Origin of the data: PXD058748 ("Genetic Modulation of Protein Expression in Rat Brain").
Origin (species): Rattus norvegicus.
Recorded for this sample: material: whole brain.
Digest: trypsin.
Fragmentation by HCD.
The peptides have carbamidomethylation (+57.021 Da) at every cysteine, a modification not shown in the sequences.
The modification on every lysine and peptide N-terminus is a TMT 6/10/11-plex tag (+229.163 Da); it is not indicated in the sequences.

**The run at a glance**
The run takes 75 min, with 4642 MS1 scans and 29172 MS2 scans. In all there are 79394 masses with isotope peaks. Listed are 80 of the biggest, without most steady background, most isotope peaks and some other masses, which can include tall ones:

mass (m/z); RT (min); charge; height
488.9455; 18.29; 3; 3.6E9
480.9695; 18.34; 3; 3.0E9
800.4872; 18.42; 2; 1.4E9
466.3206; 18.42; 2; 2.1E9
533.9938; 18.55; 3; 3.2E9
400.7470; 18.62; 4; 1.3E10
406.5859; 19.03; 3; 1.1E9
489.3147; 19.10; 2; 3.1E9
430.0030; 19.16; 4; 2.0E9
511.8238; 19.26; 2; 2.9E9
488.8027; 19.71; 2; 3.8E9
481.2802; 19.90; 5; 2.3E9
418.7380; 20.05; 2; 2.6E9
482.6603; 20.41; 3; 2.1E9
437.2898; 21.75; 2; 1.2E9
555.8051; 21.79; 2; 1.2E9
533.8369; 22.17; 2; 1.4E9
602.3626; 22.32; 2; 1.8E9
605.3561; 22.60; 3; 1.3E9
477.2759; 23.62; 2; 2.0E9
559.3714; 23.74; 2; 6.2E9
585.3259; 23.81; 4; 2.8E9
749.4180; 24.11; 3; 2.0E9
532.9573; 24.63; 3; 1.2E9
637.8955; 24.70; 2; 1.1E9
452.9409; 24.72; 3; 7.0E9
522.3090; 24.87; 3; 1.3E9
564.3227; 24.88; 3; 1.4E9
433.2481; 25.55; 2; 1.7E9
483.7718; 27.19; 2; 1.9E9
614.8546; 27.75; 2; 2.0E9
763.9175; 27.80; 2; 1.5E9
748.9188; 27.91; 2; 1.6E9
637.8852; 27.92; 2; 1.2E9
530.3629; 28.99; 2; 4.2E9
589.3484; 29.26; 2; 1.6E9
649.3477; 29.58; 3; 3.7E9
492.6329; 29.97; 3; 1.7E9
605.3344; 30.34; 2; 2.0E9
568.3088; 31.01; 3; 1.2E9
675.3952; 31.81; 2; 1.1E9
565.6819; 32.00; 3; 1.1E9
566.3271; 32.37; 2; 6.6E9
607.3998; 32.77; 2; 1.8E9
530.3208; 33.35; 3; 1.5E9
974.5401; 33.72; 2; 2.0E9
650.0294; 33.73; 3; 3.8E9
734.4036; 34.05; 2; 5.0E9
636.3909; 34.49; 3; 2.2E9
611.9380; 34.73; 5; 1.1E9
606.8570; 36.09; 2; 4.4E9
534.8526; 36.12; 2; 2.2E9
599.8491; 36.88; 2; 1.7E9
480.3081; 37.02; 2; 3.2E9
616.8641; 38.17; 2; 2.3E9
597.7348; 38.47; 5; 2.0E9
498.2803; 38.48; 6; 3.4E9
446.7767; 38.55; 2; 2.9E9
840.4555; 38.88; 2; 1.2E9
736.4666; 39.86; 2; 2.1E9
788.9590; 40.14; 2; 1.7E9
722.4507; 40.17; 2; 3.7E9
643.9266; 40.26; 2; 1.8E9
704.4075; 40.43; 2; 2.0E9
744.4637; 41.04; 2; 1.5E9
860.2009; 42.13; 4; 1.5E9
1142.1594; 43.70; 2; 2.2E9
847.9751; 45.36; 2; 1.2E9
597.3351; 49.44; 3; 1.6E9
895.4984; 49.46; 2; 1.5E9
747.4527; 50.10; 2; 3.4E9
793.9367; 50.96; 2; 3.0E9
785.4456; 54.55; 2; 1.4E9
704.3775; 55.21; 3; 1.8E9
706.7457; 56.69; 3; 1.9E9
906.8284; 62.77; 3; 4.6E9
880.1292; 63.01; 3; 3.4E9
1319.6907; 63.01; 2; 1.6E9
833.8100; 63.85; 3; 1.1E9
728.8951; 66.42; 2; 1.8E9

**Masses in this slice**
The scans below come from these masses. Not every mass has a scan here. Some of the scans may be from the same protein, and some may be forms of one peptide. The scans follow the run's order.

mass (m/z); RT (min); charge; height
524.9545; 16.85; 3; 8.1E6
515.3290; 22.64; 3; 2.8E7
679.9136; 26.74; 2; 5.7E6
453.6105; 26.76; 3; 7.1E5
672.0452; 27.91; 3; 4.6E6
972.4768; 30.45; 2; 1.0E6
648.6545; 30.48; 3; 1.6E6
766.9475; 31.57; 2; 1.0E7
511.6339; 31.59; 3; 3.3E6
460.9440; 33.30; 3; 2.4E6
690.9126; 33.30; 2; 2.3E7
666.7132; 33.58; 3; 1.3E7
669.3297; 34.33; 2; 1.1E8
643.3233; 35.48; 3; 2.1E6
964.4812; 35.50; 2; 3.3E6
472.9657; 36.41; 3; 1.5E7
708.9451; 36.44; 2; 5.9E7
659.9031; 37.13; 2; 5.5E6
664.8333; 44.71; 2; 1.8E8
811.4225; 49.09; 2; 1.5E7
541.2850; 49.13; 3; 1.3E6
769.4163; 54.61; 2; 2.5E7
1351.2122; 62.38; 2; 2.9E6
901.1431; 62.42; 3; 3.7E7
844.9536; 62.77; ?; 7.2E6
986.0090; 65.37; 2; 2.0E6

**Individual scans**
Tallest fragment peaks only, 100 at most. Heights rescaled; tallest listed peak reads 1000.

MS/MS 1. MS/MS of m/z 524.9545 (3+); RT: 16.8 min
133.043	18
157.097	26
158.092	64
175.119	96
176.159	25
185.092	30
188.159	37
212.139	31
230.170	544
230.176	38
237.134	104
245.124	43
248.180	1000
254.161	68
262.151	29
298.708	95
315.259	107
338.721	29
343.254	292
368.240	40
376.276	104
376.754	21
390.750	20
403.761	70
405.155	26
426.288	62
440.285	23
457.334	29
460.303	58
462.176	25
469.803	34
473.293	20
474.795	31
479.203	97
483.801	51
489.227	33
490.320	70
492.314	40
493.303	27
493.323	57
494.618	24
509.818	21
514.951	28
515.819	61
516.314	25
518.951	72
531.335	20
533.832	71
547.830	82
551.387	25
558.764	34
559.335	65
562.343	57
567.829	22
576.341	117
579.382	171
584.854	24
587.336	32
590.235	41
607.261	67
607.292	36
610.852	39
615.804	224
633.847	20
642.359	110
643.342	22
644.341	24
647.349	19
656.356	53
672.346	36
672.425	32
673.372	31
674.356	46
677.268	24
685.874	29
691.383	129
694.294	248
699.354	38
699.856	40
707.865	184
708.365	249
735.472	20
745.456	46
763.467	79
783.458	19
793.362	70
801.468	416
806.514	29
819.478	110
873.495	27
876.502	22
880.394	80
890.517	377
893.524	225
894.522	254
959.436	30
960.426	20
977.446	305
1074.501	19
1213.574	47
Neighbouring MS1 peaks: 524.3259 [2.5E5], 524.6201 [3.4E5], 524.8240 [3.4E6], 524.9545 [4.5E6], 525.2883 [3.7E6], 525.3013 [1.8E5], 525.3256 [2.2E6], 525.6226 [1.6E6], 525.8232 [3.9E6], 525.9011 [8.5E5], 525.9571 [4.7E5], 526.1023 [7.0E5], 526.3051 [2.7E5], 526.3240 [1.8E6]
Proposed sequence: IPRPSVSQGCSR, 0.99
Fragment matches: 230.170 is tag ion; 977.446 is y9; 343.254 is b1; 694.294 is y6; 615.804 is y11++; 579.382 is b3-NH3; 576.341 is b9++; 315.259 is a1; 479.203 is y4; 175.119 is y1; 298.708 is b3++; 547.830 is b8++; 880.394 is y8; 763.467 is b5-NH3; 518.951 is precursor-H2O+++; 793.362 is y7; 607.261 is y5; 158.092 is y1-NH3; 656.356 is b10++; 483.801 is b7++; 1213.574 is y11-NH3; 245.124 is y2-NH3; 590.235 is y5-NH3; 607.292 is y11-NH3++; 558.764 is y10-NH3++; 489.227 is y9++; 474.795 is b7-H2O++; 959.436 is y9-H2O; 262.151 is y2; 338.721 is b4-NH3++; 405.155 is y3-NH3; 462.176 is y4-NH3; 677.268 is y6-NH3; 440.285 is b6++; 567.829 is b9-NH3++; 960.426 is y9-NH3; 390.750 is b5++; 647.349 is b10-H2O++; 133.043 is imm(C(cam))

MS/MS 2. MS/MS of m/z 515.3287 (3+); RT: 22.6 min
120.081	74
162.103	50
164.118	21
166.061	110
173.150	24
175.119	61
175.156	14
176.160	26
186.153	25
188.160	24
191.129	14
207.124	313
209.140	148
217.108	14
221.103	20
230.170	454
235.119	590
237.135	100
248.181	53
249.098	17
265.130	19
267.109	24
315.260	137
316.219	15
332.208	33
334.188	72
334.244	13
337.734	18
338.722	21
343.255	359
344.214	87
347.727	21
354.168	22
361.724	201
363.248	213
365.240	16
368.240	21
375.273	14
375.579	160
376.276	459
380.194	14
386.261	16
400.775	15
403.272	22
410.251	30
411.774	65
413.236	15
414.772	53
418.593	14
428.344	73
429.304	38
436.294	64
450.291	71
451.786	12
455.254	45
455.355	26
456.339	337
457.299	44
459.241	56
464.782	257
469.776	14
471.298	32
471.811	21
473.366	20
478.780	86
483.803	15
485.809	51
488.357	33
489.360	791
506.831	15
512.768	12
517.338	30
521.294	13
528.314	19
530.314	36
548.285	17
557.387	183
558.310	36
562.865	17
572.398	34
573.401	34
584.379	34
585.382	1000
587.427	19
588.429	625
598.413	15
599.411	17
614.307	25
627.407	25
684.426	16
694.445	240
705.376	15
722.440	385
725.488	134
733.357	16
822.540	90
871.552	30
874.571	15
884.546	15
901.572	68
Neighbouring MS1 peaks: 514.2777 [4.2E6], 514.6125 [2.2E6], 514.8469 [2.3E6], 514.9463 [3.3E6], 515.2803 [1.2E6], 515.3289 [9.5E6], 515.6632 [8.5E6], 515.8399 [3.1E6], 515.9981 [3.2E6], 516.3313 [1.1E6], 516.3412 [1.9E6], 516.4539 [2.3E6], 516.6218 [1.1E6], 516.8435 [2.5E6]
Proposed sequence: LIEHPHVLK, 0.99
Fragment matches: 585.382 is b3; 489.360 is y2; 588.429 is y3; 235.119 is internal-HP; 376.276 is y1; 230.170 is tag ion; 722.440 is b4; 343.255 is b1; 456.339 is b2; 207.124 is internal-HP-CO; 694.445 is a4; 363.248 is y4++; 361.724 is b4++; 557.387 is a3; 209.140 is internal-HV-CO; 315.260 is a1; 725.488 is y4; 237.135 is internal-HV; 822.540 is y5; 478.780 is b6++; 428.344 is a2; 334.188 is internal-PHV; 411.774 is y5++; 410.251 is b5++; 267.109 is internal-EH; 528.314 is b7++; 249.098 is internal-EH-H2O; 380.194 is internal-IEH; 469.776 is b6-H2O++

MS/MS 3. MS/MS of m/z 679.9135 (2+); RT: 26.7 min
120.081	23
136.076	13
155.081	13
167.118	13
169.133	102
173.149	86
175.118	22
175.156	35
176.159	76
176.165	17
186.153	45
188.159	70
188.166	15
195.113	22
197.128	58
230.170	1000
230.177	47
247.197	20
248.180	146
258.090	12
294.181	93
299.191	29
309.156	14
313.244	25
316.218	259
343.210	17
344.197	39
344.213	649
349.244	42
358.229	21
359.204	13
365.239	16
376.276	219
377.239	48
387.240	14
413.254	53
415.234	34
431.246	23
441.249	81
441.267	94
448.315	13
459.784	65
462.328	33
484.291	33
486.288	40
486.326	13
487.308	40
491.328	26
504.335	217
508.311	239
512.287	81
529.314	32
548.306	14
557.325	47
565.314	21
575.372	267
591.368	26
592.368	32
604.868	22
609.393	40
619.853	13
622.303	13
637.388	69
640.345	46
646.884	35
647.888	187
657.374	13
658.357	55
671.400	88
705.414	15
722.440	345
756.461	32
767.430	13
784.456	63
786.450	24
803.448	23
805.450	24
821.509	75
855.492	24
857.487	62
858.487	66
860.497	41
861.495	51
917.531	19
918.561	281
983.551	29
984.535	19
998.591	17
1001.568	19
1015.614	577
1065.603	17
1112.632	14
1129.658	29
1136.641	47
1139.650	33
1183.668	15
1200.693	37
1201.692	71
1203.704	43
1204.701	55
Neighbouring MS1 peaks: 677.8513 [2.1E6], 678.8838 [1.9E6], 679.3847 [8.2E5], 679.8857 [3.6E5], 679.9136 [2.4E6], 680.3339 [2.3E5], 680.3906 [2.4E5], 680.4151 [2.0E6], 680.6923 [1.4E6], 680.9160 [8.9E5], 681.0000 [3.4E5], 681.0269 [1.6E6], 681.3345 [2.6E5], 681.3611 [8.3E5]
Proposed sequence: NPPVFAQK, 0.99
Fragment matches: 230.170 is tag ion; 344.213 is b1; 1015.614 is y7; 722.440 is y4; 918.561 is y6; 575.372 is y3; 316.218 is a1; 508.311 is y7++; 376.276 is y1; 504.335 is y2; 169.133 is internal-PV-CO; 441.267 is b2; 294.181 is internal-PPV; 671.400 is precursor-NH3++; 441.249 is internal-PPVF; 512.287 is internal-PPVFA; 821.509 is y5; 637.388 is b4; 459.784 is y6++; 784.456 is b5; 197.128 is internal-PV; 640.345 is internal-PPVFAQ; 487.308 is y2-NH3; 609.393 is a4; 344.197 is internal-PVF; 415.234 is internal-PVFA; 756.461 is a5; 983.551 is b7; 855.492 is b6; 120.081 is imm(F); 195.113 is internal-PP; 998.591 is y7-NH3; 705.414 is y4-NH3; 486.326 is y2-H2O; 767.430 is b5-NH3; 167.118 is internal-PP-CO

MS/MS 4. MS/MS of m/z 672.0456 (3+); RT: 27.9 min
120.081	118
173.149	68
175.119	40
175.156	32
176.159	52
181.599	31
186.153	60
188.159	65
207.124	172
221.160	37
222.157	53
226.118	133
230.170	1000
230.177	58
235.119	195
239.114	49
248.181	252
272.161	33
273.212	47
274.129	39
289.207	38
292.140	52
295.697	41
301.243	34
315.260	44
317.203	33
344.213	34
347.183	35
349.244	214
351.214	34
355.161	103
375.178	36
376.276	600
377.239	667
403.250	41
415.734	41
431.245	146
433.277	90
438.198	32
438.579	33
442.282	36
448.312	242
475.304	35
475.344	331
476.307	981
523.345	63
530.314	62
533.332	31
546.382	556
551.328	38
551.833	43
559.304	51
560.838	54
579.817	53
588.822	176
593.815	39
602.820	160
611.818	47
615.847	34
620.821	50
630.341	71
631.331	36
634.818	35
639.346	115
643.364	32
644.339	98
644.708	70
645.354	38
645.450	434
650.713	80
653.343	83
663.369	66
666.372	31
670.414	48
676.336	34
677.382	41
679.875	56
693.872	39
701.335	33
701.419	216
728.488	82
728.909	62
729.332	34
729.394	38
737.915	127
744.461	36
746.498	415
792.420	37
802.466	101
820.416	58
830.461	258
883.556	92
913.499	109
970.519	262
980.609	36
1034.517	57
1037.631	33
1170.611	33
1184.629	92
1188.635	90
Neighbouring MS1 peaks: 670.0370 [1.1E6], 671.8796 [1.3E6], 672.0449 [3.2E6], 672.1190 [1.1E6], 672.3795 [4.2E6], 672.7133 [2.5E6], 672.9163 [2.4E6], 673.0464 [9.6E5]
Proposed sequence: FVPQEM(ox)GPHTVAVK, 0.99
Fragment matches: 230.170 is tag ion; 476.307 is b2; 377.239 is b1; 376.276 is y1; 546.382 is y3; 645.450 is y4; 746.498 is y5; 475.344 is y2; 970.519 is b7-CH4SO; 830.461 is b5; 448.312 is a2; 701.419 is b4; 349.244 is a1; 235.119 is internal-PH; 207.124 is internal-PH-CO; 226.118 is internal-PQ; 120.081 is imm(F); 913.499 is b6-CH4SO; 355.161 is internal-PQE; 802.466 is a5; 883.556 is y6; 433.277 is y6-H2O++; 728.488 is y5-H2O; 650.713 is precursor-CH4SO+++; 1034.517 is b7; 292.140 is internal-GPH; 239.114 is internal-HT; 442.282 is y6++; 980.609 is y7; 634.818 is b9++; 676.336 is b10-H2O++; 272.161 is internal-TVA; 1037.631 is y8; 666.372 is precursor-NH3+++

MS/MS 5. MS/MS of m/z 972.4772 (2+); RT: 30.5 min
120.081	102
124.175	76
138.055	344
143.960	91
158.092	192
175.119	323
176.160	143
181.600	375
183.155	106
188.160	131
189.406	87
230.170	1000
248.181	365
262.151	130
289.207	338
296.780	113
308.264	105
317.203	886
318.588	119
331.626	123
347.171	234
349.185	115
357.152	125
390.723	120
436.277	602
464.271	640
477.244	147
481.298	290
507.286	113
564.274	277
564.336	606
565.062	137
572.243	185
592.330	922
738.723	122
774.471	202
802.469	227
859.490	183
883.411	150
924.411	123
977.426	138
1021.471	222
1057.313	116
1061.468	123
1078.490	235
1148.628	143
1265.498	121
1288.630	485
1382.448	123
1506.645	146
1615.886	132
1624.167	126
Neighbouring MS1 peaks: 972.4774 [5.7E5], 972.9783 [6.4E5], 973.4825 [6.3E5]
Proposed sequence: SFQPLGPGYGM(ox)SQSSR, 0.99
Fragment matches: 230.170 is tag ion; 592.330 is b3; 317.203 is b1; 464.271 is b2; 564.336 is a3; 436.277 is a2; 1288.630 is y13-CH4SO; 289.207 is a1; 175.119 is y1; 564.274 is y5; 1078.490 is y11-CH4SO; 802.469 is b5; 1021.471 is y10-CH4SO; 774.471 is a5; 158.092 is y1-NH3; 859.490 is b6; 477.244 is y4; 262.151 is y2; 349.185 is y3; 120.081 is imm(F)

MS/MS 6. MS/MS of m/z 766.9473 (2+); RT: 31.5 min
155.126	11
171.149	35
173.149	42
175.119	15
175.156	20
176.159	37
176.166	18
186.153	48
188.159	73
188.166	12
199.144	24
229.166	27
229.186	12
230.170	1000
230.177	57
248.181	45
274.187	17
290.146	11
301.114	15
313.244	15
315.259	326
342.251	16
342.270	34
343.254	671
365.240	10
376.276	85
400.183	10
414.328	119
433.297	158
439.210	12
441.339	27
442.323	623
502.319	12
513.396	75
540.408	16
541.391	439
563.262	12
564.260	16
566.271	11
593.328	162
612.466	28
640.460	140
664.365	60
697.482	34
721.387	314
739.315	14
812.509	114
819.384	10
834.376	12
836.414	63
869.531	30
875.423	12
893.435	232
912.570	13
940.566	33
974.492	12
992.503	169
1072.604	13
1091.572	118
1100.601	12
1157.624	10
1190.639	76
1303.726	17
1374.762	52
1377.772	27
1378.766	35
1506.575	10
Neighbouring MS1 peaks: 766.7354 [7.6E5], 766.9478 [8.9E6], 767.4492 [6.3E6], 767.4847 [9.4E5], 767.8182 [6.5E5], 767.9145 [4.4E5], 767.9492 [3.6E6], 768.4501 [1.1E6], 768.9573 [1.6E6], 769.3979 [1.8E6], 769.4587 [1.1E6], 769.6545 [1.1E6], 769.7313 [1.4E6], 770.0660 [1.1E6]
Proposed sequence: LVVVGDGACGK, 0.99
Fragment matches: 230.170 is tag ion; 343.254 is b1; 442.323 is b2; 541.391 is b3; 315.259 is a1; 721.387 is y5; 893.435 is y7; 992.503 is y8; 593.328 is y3; 433.297 is y2; 640.460 is b4; 414.328 is a2; 1091.572 is y9; 812.509 is b6; 376.276 is y1; 1190.639 is y10; 513.396 is a3; 836.414 is y6; 664.365 is y4; 171.149 is internal-VV-CO; 697.482 is b5; 940.566 is b8; 869.531 is b7; 612.466 is a4; 199.144 is internal-VV; 301.114 is internal-GDGA; 1072.604 is a9; 912.570 is a8; 974.492 is y8-H2O; 1100.601 is b9; 875.423 is y7-H2O; 819.384 is y6-NH3; 1157.624 is b10

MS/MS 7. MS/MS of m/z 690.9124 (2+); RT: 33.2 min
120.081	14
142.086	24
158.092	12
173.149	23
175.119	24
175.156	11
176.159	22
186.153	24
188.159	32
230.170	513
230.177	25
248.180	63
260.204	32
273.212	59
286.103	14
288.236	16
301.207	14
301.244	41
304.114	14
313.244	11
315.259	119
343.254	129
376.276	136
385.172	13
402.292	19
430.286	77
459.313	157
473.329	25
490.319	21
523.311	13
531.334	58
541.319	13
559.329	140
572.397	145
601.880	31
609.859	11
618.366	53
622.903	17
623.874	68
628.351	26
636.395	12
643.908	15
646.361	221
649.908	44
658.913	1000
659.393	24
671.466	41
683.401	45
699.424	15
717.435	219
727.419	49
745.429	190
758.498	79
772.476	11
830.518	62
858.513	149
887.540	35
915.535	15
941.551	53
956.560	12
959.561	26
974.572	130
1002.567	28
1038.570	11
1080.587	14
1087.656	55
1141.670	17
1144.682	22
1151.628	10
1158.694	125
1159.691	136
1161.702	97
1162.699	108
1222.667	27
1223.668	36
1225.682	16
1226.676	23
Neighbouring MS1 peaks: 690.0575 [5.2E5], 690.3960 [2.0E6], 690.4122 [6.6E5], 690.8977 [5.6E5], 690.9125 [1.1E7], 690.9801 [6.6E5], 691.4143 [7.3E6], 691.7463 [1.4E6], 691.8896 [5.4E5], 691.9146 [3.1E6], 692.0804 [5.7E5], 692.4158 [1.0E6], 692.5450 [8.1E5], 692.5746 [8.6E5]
Proposed sequence: LSESVLM(ox)K, 0.99
Fragment matches: 658.913 is precursor-CH4SO++; 230.170 is tag ion; 646.361 is b4; 717.435 is a5; 745.429 is b5; 459.313 is y2-CH4SO; 858.513 is b6; 572.397 is y3-CH4SO; 559.329 is b3; 376.276 is y1; 974.572 is y7-CH4SO; 343.254 is b1; 315.259 is a1; 758.498 is y5-CH4SO; 430.286 is b2; 830.518 is a6; 531.334 is a3; 941.551 is b7-CH4SO; 618.366 is a4; 727.419 is b5-H2O; 671.466 is y4-CH4SO; 887.540 is y6-CH4SO; 628.351 is b4-H2O; 402.292 is a2; 304.114 is internal-SES; 286.103 is internal-SES-H2O; 523.311 is y2; 541.319 is b3-H2O; 636.395 is y3; 1038.570 is y7

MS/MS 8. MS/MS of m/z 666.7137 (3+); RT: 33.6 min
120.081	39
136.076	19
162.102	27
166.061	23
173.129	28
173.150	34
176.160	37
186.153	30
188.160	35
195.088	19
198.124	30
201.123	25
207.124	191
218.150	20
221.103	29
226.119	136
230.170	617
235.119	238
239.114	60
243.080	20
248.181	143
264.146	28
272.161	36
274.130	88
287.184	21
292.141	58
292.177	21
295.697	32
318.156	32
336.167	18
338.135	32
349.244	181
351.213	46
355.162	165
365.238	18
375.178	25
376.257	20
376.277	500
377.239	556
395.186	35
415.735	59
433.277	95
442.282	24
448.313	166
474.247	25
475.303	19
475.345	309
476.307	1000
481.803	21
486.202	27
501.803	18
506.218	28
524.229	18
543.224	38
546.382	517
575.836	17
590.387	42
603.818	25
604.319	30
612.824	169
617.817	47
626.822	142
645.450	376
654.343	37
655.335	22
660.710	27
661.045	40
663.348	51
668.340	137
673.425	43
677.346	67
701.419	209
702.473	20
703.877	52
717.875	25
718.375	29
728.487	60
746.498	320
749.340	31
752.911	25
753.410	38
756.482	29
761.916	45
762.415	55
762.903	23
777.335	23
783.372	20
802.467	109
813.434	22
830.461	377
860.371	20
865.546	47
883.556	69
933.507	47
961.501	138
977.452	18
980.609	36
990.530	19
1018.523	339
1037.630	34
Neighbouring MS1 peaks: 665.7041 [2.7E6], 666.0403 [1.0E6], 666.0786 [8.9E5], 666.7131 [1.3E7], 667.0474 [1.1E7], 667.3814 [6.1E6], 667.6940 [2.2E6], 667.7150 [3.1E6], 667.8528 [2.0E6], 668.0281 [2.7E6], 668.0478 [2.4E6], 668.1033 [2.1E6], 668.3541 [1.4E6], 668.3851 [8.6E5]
Compared with scan 4, the neutral mass is about 16.00 Da lighter. Shared peaks include scan 4's y2, y3, y4, y5, y6, y6++, y7 and y8. Shifted by that mass, divided by the ion's charge: scan 4's b7 to 1018.523, b9++ to 626.822.
Proposed sequence: FVPQEMGPHTVAVK, 0.99
Fragment matches: 476.307 is b2; 230.170 is tag ion; 377.239 is b1; 546.382 is y3; 376.277 is y1; 830.461 is b5; 645.450 is y4; 1018.523 is b7; 746.498 is y5; 475.345 is y2; 235.119 is internal-PH; 701.419 is b4; 207.124 is internal-PH-CO; 349.244 is a1; 448.313 is a2; 355.162 is internal-PQE; 626.822 is b9++; 961.501 is b6; 668.340 is b10-H2O++; 226.119 is internal-PQ; 802.467 is a5; 433.277 is y6-H2O++; 883.556 is y6; 677.346 is b10++; 239.114 is internal-HT; 728.487 is y5-H2O; 292.141 is internal-GPH; 762.415 is y12++ isotope; 933.507 is a6; 617.817 is b9-H2O++; 865.546 is y6-H2O; 761.916 is y12++; 673.425 is a4; 661.045 is precursor-NH3+++; 120.081 is imm(F); 543.224 is internal-PQEMG; 753.410 is y12-NH3++; 980.609 is y7; 272.161 is internal-TVA; 1037.630 is y8; 318.156 is internal-PHT-H2O; 198.124 is internal-PQ-CO; 718.375 is b11-H2O++ isotope; 221.103 is internal-HT-H2O; 173.129 is internal-TV-CO; 486.202 is internal-PQEM; 660.710 is precursor-H2O+++; 717.875 is b11-H2O++; 752.911 is y12-H2O++; 201.123 is internal-TV; 442.282 is y6++; 813.434 is b5-NH3; 481.803 is y7-H2O++; 990.530 is a7; 336.167 is internal-PHT; 365.238 is y5-NH3++; 575.836 is y9-H2O++

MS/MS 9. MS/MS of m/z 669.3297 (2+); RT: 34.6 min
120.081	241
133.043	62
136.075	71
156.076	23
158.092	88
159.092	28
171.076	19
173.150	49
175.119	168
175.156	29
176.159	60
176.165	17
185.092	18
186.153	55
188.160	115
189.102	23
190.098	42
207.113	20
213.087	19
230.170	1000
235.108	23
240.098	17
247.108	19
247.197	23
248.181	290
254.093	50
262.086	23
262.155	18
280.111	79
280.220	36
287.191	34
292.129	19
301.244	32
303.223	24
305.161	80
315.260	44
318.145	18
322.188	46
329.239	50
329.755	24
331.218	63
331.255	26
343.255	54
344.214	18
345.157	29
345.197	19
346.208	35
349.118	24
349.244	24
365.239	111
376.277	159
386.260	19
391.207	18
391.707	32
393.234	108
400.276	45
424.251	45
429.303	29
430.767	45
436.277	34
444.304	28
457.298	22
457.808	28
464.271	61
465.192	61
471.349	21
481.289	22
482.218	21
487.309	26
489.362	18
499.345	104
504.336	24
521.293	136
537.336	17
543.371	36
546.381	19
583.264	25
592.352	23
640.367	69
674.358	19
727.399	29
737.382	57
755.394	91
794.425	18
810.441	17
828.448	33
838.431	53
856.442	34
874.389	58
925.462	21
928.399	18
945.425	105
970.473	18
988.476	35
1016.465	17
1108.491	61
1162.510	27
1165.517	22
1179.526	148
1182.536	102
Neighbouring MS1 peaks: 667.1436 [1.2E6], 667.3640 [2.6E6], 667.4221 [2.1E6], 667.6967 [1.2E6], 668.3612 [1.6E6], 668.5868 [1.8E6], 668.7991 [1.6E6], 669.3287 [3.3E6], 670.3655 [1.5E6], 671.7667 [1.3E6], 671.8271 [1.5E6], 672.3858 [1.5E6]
Proposed sequence: YAGFSTCFR, 0.99
Fragment matches: 230.170 is tag ion; 120.081 is imm(F); 175.119 is y1; 521.293 is b3; 365.239 is a1; 393.234 is b1; 945.425 is y8; 755.394 is b5; 158.092 is y1-NH3; 305.161 is y2-NH3; 136.075 is imm(Y); 133.043 is imm(C(cam)); 464.271 is b2; 465.192 is y3-NH3; 874.389 is y7; 737.382 is b5-H2O; 838.431 is b6-H2O; 322.188 is y2; 988.476 is a7; 856.442 is b6; 436.277 is a2; 828.448 is a6; 727.399 is a5; 583.264 is y4; 349.118 is internal-STC; 482.218 is y3; 292.129 is internal-GFS; 928.399 is y8-NH3; 1016.465 is b7

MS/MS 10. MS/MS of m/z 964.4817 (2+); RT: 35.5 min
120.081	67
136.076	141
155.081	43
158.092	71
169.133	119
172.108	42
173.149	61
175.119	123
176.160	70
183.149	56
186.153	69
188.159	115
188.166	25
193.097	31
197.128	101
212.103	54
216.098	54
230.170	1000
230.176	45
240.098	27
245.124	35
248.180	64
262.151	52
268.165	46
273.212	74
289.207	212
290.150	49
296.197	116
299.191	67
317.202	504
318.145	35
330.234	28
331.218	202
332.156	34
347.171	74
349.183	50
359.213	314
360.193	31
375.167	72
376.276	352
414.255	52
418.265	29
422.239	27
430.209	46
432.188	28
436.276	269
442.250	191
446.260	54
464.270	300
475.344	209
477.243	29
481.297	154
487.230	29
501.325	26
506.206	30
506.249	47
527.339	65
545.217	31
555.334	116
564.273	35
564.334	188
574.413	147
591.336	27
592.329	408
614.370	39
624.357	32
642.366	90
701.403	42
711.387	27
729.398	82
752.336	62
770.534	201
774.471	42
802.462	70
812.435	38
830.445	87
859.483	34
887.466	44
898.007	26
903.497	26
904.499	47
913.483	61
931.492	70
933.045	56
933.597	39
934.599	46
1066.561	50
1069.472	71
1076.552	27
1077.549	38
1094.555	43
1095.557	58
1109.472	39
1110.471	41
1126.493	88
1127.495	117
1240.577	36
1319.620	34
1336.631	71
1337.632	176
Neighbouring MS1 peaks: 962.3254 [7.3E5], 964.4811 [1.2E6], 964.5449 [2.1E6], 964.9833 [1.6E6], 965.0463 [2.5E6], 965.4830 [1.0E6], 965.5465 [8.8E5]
Against scan 5, this peptide measures about 15.99 Da lighter. Shared peaks include that scan's b3, b5, b6, y1, y2, y3, y4 and y5.
Proposed sequence: SFQPLGPGYGMSQSSR, 0.99
Fragment matches: 230.170 is tag ion; 317.202 is b1; 592.329 is b3; 464.270 is b2; 436.276 is a2; 289.207 is a1; 564.334 is a3; 136.076 is imm(Y); 175.119 is y1; 1127.495 is y11 isotope; 1126.493 is y11; 375.167 is internal-GPGY; 158.092 is y1-NH3; 1069.472 is y10; 1336.631 is y13; 802.462 is b5; 120.081 is imm(F); 752.336 is y7; 212.103 is internal-GPG; 446.260 is b2-H2O; 262.151 is y2; 349.183 is y3; 268.165 is internal-PLG; 774.471 is a5; 1110.471 is y11-NH3 isotope; 1109.472 is y11-NH3; 564.273 is y5; 245.124 is y2-NH3; 318.145 is internal-PGY; 859.483 is b6; 332.156 is y3-NH3; 506.206 is internal-PGYGM; 477.243 is y4; 422.239 is internal-PLGPG

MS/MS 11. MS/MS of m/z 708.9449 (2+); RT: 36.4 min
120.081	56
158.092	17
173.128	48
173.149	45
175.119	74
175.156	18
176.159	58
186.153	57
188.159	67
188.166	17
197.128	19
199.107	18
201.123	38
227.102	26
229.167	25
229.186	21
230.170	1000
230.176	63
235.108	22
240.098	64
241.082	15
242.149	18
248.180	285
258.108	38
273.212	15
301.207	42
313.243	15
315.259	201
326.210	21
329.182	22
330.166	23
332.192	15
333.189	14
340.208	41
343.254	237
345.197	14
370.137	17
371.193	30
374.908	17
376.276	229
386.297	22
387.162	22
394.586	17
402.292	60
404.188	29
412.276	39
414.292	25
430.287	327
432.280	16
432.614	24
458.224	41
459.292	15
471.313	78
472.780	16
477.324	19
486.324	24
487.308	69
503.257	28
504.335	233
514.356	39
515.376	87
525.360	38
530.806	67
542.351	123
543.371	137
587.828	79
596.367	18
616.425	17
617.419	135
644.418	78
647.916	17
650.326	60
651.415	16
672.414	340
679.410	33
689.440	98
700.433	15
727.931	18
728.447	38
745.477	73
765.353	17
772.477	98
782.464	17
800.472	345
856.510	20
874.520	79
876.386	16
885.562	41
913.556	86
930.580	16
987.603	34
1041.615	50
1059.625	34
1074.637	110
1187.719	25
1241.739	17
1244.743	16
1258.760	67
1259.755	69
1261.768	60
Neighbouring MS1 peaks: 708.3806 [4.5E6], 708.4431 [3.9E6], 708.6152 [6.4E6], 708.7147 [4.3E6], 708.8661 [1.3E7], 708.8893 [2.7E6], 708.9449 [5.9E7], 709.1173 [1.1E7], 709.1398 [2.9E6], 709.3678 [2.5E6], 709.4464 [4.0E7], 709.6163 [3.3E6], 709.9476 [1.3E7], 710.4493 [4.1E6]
Proposed sequence: LSLEQIQK, 0.99
Fragment matches: 230.170 is tag ion; 800.472 is b5; 672.414 is b4; 430.287 is b2; 343.254 is b1; 504.335 is y2; 376.276 is y1; 315.259 is a1; 543.371 is b3; 617.419 is y3; 1074.637 is y7; 772.477 is a5; 515.376 is a3; 913.556 is b6; 874.520 is y5; 644.418 is a4; 745.477 is y4; 487.308 is y2-NH3; 240.098 is internal-EQ-H2O; 402.292 is a2; 1041.615 is b7; 173.128 is internal-SL-CO; 458.224 is internal-SLEQ; 885.562 is a6; 412.276 is b2-H2O; 201.123 is internal-SL; 258.108 is internal-EQ; 525.360 is b3-H2O; 728.447 is y4-NH3; 987.603 is y6; 371.193 is internal-LEQ; 486.324 is y2-H2O; 330.166 is internal-SLE; 856.510 is y5-H2O; 242.149 is internal-QI; 782.464 is b5-H2O; 700.433 is precursor-NH3++

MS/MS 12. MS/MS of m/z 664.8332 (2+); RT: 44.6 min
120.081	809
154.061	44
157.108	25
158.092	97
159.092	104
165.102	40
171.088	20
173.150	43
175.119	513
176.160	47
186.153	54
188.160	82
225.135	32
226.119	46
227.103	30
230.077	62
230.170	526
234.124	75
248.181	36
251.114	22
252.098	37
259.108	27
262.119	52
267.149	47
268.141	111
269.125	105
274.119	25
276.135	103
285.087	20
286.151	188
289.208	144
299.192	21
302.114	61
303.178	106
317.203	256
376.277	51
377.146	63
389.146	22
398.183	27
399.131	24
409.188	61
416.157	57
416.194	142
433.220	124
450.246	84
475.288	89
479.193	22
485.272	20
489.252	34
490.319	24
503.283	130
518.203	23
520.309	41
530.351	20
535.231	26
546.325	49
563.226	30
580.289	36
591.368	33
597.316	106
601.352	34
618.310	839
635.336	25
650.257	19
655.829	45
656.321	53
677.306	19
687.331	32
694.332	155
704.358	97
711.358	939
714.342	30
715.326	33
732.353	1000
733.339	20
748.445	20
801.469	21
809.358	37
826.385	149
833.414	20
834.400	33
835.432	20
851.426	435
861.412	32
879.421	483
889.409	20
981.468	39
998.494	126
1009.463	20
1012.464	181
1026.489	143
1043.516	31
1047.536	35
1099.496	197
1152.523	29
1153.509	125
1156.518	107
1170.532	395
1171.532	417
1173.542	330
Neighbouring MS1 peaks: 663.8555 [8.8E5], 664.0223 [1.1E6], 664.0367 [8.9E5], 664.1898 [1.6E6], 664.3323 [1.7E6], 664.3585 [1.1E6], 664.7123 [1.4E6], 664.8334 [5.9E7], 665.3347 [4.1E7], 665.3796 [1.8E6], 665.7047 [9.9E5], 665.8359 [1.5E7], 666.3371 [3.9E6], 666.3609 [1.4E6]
Proposed sequence: SWDNFFQR, 0.99
Fragment matches: 732.353 is b4; 711.358 is y5; 618.310 is b3; 120.081 is imm(F); 230.170 is tag ion; 175.119 is y1; 879.421 is b5; 851.426 is a5; 317.203 is b1; 286.151 is y2-NH3; 1012.464 is y7; 694.332 is y5-NH3; 826.385 is y6; 289.208 is a1; 1026.489 is b6; 503.283 is b2; 998.494 is a6; 433.220 is y3-NH3; 597.316 is y4; 303.178 is y2; 159.092 is imm(W); 276.135 is internal-FQ; 704.358 is a4; 158.092 is y1-NH3; 475.288 is a2; 450.246 is y3; 234.124 is internal-NF-CO; 377.146 is internal-DNF; 230.077 is internal-DN; 302.114 is internal-WD; 409.188 is internal-NFF; 416.157 is internal-WDN; 656.321 is precursor-NH3++; 262.119 is internal-NF; 655.829 is precursor-H2O++; 809.358 is y6-NH3; 580.289 is y4-NH3; 715.326 is b4-NH3; 861.412 is b5-H2O; 563.226 is internal-WDNF; 714.342 is b4-H2O; 157.108 is y1-H2O; 274.119 is internal-WD-CO; 485.272 is b2-H2O; 1009.463 is b6-NH3

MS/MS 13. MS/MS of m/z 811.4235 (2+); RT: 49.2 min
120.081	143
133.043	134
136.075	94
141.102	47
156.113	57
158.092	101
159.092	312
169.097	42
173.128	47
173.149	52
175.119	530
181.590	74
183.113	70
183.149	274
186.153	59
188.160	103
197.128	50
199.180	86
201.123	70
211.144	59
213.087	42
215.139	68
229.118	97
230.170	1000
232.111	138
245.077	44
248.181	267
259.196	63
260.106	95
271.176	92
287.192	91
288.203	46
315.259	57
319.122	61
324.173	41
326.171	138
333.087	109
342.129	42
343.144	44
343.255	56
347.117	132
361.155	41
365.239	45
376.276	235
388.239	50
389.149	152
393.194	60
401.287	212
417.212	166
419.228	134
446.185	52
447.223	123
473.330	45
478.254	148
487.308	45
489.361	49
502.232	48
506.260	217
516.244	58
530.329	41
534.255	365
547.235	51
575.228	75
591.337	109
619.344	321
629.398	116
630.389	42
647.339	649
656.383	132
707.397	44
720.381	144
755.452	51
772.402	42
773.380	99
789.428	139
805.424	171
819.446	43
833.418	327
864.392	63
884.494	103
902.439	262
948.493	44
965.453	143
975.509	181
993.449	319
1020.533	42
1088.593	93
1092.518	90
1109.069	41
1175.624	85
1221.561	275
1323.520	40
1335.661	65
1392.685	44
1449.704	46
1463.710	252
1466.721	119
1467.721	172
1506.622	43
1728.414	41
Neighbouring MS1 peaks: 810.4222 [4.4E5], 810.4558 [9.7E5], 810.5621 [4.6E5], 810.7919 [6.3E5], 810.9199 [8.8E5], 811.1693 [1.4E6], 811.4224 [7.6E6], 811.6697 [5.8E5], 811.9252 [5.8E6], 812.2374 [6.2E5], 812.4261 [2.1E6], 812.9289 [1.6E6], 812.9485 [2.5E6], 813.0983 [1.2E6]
Proposed sequence: GCSIWCVELIR, 0.99
Fragment matches: 230.170 is tag ion; 647.339 is b4; 175.119 is y1; 534.255 is b3; 833.418 is b5; 619.344 is a4; 993.449 is b6; 159.092 is imm(W); 1221.561 is b8; 506.260 is a3; 401.287 is y3; 975.509 is y7; 805.424 is a5; 389.149 is internal-CVE; 965.453 is a6; 789.428 is y6; 419.228 is a2; 133.043 is imm(C(cam)); 447.223 is b2; 629.398 is y5; 158.092 is y1-NH3; 1088.593 is y8; 271.176 is y2-NH3; 287.192 is b1; 1092.518 is b7; 1175.624 is y9; 575.228 is internal-WCVE; 1335.661 is y10; 259.196 is a1; 516.244 is b3-H2O; 446.185 is internal-WCV; 547.235 is internal-CSIW; 502.232 is internal-CVEL; 288.203 is y2; 343.144 is internal-CSI-H2O; 772.402 is y6-NH3; 530.329 is y4; 361.155 is internal-CSI

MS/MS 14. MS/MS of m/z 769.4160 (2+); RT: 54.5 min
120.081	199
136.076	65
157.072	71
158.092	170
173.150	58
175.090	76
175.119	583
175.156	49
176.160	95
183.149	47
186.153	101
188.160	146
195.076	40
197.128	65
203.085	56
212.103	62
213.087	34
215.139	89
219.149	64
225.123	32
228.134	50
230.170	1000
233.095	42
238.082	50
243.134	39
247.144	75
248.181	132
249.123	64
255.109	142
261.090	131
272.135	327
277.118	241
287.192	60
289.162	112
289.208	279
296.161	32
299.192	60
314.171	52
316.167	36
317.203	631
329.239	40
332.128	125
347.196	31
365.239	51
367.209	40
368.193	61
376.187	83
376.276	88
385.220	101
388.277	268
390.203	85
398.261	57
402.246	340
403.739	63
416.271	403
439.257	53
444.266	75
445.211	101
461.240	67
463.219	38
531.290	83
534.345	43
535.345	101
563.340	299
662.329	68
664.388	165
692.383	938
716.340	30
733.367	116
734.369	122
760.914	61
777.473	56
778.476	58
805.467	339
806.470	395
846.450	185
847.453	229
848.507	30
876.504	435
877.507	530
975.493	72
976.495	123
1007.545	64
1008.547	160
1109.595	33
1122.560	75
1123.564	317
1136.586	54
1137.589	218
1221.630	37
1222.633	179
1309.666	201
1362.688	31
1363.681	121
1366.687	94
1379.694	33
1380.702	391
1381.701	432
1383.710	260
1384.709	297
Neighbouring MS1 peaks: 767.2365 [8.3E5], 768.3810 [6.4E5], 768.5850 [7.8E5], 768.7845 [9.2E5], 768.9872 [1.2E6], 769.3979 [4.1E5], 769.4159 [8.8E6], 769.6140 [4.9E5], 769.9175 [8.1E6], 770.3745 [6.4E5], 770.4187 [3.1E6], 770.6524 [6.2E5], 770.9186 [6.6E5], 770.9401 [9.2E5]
Proposed sequence: SVFEIAMELNR, 0.99
Fragment matches: 230.170 is tag ion; 692.383 is b4; 317.203 is b1; 175.119 is y1; 876.504 is b6; 416.271 is b2; 402.246 is y3; 805.467 is b5; 272.135 is y2-NH3; 563.340 is b3; 289.208 is a1; 388.277 is a2; 277.118 is internal-FE; 120.081 is imm(F); 846.450 is y7; 158.092 is y1-NH3; 664.388 is a4; 261.090 is internal-ME; 332.128 is internal-AME; 733.367 is y6; 289.162 is y2; 445.211 is internal-EIAM; 385.220 is y3-NH3; 535.345 is a3; 215.139 is internal-EI-CO; 390.203 is internal-FEI; 376.187 is internal-VFE; 531.290 is y4; 175.090 is internal-AM-CO; 1122.560 is y9; 247.144 is internal-VF; 975.493 is y8; 662.329 is y5; 461.240 is internal-FEIA; 249.123 is internal-FE-CO; 1007.545 is b7; 219.149 is internal-VF-CO; 398.261 is b2-H2O; 777.473 is a5; 203.085 is internal-AM; 1136.586 is b8; 314.171 is internal-EIA; 228.134 is internal-LN; 233.095 is internal-ME-CO; 243.134 is internal-EI; 1221.630 is y10; 316.167 is internal-IAM; 225.123 is internal-EI-H2O; 296.161 is internal-EIA-H2O; 716.340 is y6-NH3; 848.507 is a6

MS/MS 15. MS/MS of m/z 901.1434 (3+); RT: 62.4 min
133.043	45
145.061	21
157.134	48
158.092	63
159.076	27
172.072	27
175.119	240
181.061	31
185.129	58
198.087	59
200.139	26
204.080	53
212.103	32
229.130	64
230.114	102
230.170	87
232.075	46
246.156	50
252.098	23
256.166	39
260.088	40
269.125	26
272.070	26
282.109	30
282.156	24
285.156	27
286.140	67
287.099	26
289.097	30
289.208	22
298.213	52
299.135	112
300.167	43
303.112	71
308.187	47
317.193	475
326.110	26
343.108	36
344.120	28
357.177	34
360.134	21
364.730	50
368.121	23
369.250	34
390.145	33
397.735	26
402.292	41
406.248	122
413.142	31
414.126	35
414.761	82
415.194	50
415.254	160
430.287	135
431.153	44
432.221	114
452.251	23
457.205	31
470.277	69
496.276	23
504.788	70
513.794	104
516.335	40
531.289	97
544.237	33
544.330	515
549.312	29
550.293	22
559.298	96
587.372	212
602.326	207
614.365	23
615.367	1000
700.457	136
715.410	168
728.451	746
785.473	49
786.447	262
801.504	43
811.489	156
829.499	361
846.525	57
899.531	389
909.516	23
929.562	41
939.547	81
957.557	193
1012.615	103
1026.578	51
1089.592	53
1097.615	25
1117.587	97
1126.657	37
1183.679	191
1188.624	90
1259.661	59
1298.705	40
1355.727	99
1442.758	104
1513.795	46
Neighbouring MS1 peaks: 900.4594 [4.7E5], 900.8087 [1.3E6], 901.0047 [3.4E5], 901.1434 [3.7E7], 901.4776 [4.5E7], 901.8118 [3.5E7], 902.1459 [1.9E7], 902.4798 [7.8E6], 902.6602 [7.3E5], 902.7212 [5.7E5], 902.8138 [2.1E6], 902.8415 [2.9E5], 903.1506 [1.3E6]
Proposed sequence: SLNALTQCAASGDGNILALAVDAAR, 0.99
Fragment matches: 615.367 is b4; 728.451 is b5; 544.330 is b3; 317.193 is y3; 899.531 is y9; 829.499 is b6; 786.447 is y8; 175.119 is y1; 587.372 is a4; 602.326 is y6; 957.557 is b7; 1183.679 is y12; 715.410 is y7; 811.489 is b6-H2O; 700.457 is a5; 430.287 is b2; 432.221 is y4; 1442.758 is y15; 1012.615 is y10; 230.114 is internal-TQ; 1355.727 is y14; 531.289 is y5; 1117.587 is b8; 1188.624 is b9; 230.170 is tag ion; 939.547 is b7-H2O; 303.112 is internal-CAA; 286.140 is internal-AVD; 229.130 is y2-NH3; 158.092 is y1-NH3; 1259.661 is b10; 185.129 is internal-AL; 204.080 is internal-CA-CO; 1089.592 is a8; 298.213 is internal-ILA; 246.156 is y2; 415.194 is y4-NH3; 157.134 is internal-AL-CO; 232.075 is internal-CA; 1513.795 is y16; 133.043 is imm(C(cam)); 300.167 is y3-NH3; 801.504 is a6; 929.562 is a7; 402.292 is a2; 516.335 is a3; 1298.705 is y13; 260.088 is internal-SGD; 256.166 is internal-ALA; 1126.657 is y11; 357.177 is internal-AVDA; 369.250 is internal-LALA; 390.145 is internal-TQC; 212.103 is internal-TQ-H2O; 289.097 is internal-QC; 344.120 is internal-GDGN; 172.072 is internal-GN; 285.156 is internal-GNI; 159.076 is internal-AS; 287.099 is internal-DGN; 289.208 is a1; 360.134 is internal-QCA; 145.061 is internal-SG

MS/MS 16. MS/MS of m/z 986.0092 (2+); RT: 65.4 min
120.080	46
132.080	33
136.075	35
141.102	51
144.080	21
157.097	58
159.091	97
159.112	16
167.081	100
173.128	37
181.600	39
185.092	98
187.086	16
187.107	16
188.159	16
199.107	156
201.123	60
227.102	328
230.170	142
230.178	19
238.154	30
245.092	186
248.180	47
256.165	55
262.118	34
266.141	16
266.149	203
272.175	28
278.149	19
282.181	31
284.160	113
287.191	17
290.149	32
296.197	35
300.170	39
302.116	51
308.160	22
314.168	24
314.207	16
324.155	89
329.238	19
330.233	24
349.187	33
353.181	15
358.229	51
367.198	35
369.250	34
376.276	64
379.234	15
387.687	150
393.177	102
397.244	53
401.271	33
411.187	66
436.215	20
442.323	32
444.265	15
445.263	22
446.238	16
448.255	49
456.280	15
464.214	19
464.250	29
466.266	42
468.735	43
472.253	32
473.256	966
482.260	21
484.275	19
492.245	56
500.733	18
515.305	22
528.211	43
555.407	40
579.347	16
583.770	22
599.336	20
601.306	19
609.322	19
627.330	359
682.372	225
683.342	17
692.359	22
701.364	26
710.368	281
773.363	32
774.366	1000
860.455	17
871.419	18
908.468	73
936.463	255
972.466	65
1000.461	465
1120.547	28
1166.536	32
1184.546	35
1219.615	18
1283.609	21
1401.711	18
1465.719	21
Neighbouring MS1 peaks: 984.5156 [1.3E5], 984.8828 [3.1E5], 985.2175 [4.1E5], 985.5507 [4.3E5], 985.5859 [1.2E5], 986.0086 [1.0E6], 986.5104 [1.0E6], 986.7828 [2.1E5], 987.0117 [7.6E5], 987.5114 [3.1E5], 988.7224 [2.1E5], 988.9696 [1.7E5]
Proposed sequence: GADPGM(ox)PEPSVLSLLWG, 0.99
Fragment matches: 774.366 is b6; 473.256 is b3; 1000.461 is b8; 627.330 is b5; 227.102 is internal-PE; 710.368 is b6-CH4SO; 936.463 is b8-CH4SO; 266.149 is internal-PSV-H2O; 199.107 is internal-PE-CO; 230.170 is tag ion; 284.160 is internal-PSV; 167.081 is internal-PS-H2O; 185.092 is internal-PS; 159.091 is imm(W); 324.155 is internal-PEP; 411.187 is internal-PEPS; 972.466 is a8; 201.123 is internal-LS; 157.097 is internal-PS-CO; 397.244 is internal-PSVL; 358.229 is b2; 302.116 is internal-PGM(ox); 528.211 is internal-PGM(ox)PE; 300.170 is internal-LW; 173.128 is internal-LS-CO; 296.197 is internal-LSL-H2O; 1184.546 is b10; 262.118 is y2; 1166.536 is b10-H2O; 1120.547 is b10-CH4SO; 272.175 is internal-LW-CO; 330.233 is a2; 445.263 is a3; 1283.609 is b11; 1465.719 is b13-H2O; 599.336 is a5; 484.275 is internal-PSVLS; 609.322 is b5-H2O; 871.419 is b7; 1219.615 is b11-CH4SO; 1401.711 is y13; 287.191 is b1; 187.107 is internal-SV; 159.112 is internal-SV-CO; 314.207 is internal-LSL

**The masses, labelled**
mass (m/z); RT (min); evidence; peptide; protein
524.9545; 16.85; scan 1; IPRPSVSQGCSR; Clasp2
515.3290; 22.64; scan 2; LIEHPHVLK; Brsk1 (or a close relative)
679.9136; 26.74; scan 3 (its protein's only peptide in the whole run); NPPVFAQK; Tacc2 (rests on one peptide)
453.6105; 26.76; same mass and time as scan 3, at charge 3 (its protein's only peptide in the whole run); NPPVFAQK; Tacc2 (rests on one peptide)
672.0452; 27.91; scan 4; FVPQEM(ox)GPHTVAVK; Flnc
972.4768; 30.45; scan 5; SFQPLGPGYGM(ox)SQSSR; Clasp2
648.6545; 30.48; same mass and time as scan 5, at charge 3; SFQPLGPGYGM(ox)SQSSR; Clasp2
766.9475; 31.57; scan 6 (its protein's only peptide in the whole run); LVVVGDGACGK; Rhob (rests on one peptide)
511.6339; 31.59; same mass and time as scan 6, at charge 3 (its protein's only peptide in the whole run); LVVVGDGACGK; Rhob (rests on one peptide)
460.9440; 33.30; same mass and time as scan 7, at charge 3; LSESVLM(ox)K; Brsk1 (or a close relative)
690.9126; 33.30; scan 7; LSESVLM(ox)K; Brsk1 (or a close relative)
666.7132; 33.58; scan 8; FVPQEMGPHTVAVK; Flnc
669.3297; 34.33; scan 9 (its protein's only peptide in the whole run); YAGFSTCFR; Sars1 (rests on one peptide)
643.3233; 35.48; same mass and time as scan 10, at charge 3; SFQPLGPGYGMSQSSR; Clasp2
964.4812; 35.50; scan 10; SFQPLGPGYGMSQSSR; Clasp2
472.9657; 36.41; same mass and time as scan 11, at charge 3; LSLEQIQK; Brsk1
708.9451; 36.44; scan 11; LSLEQIQK; Brsk1
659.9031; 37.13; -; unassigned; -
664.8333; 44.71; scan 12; SWDNFFQR; Ogdhl
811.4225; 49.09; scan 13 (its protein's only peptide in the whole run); GCSIWCVELIR; Qng1 (rests on one peptide)
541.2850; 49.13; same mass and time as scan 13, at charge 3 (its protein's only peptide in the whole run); GCSIWCVELIR; Qng1 (rests on one peptide)
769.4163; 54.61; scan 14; SVFEIAMELNR; Dbt
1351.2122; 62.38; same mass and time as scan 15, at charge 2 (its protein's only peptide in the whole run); SLNALTQCAASGDGNILALAVDAAR; Mmut (rests on one peptide)
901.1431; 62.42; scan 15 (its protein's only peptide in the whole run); SLNALTQCAASGDGNILALAVDAAR; Mmut (rests on one peptide)
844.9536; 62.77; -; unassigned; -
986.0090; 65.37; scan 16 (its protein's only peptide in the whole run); GADPGM(ox)PEPSVLSLLWG; Tomm7 (rests on one peptide)

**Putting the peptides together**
- Scans 1, 5 and 10: 2 peptides of CLIP-associating protein 2 (Clasp2, Q99JD4). These scans cover residues 525-536 and 551-566 of its 1286 residues.
- Scans 2, 7 and 11: 3 peptides of Serine/threonine-protein kinase BRSK1 (Brsk1, B2DD29). These scans cover residues 70-77, 87-95 and 274-281 of its 778 residues. 2 of the peptides could also come from a close relative.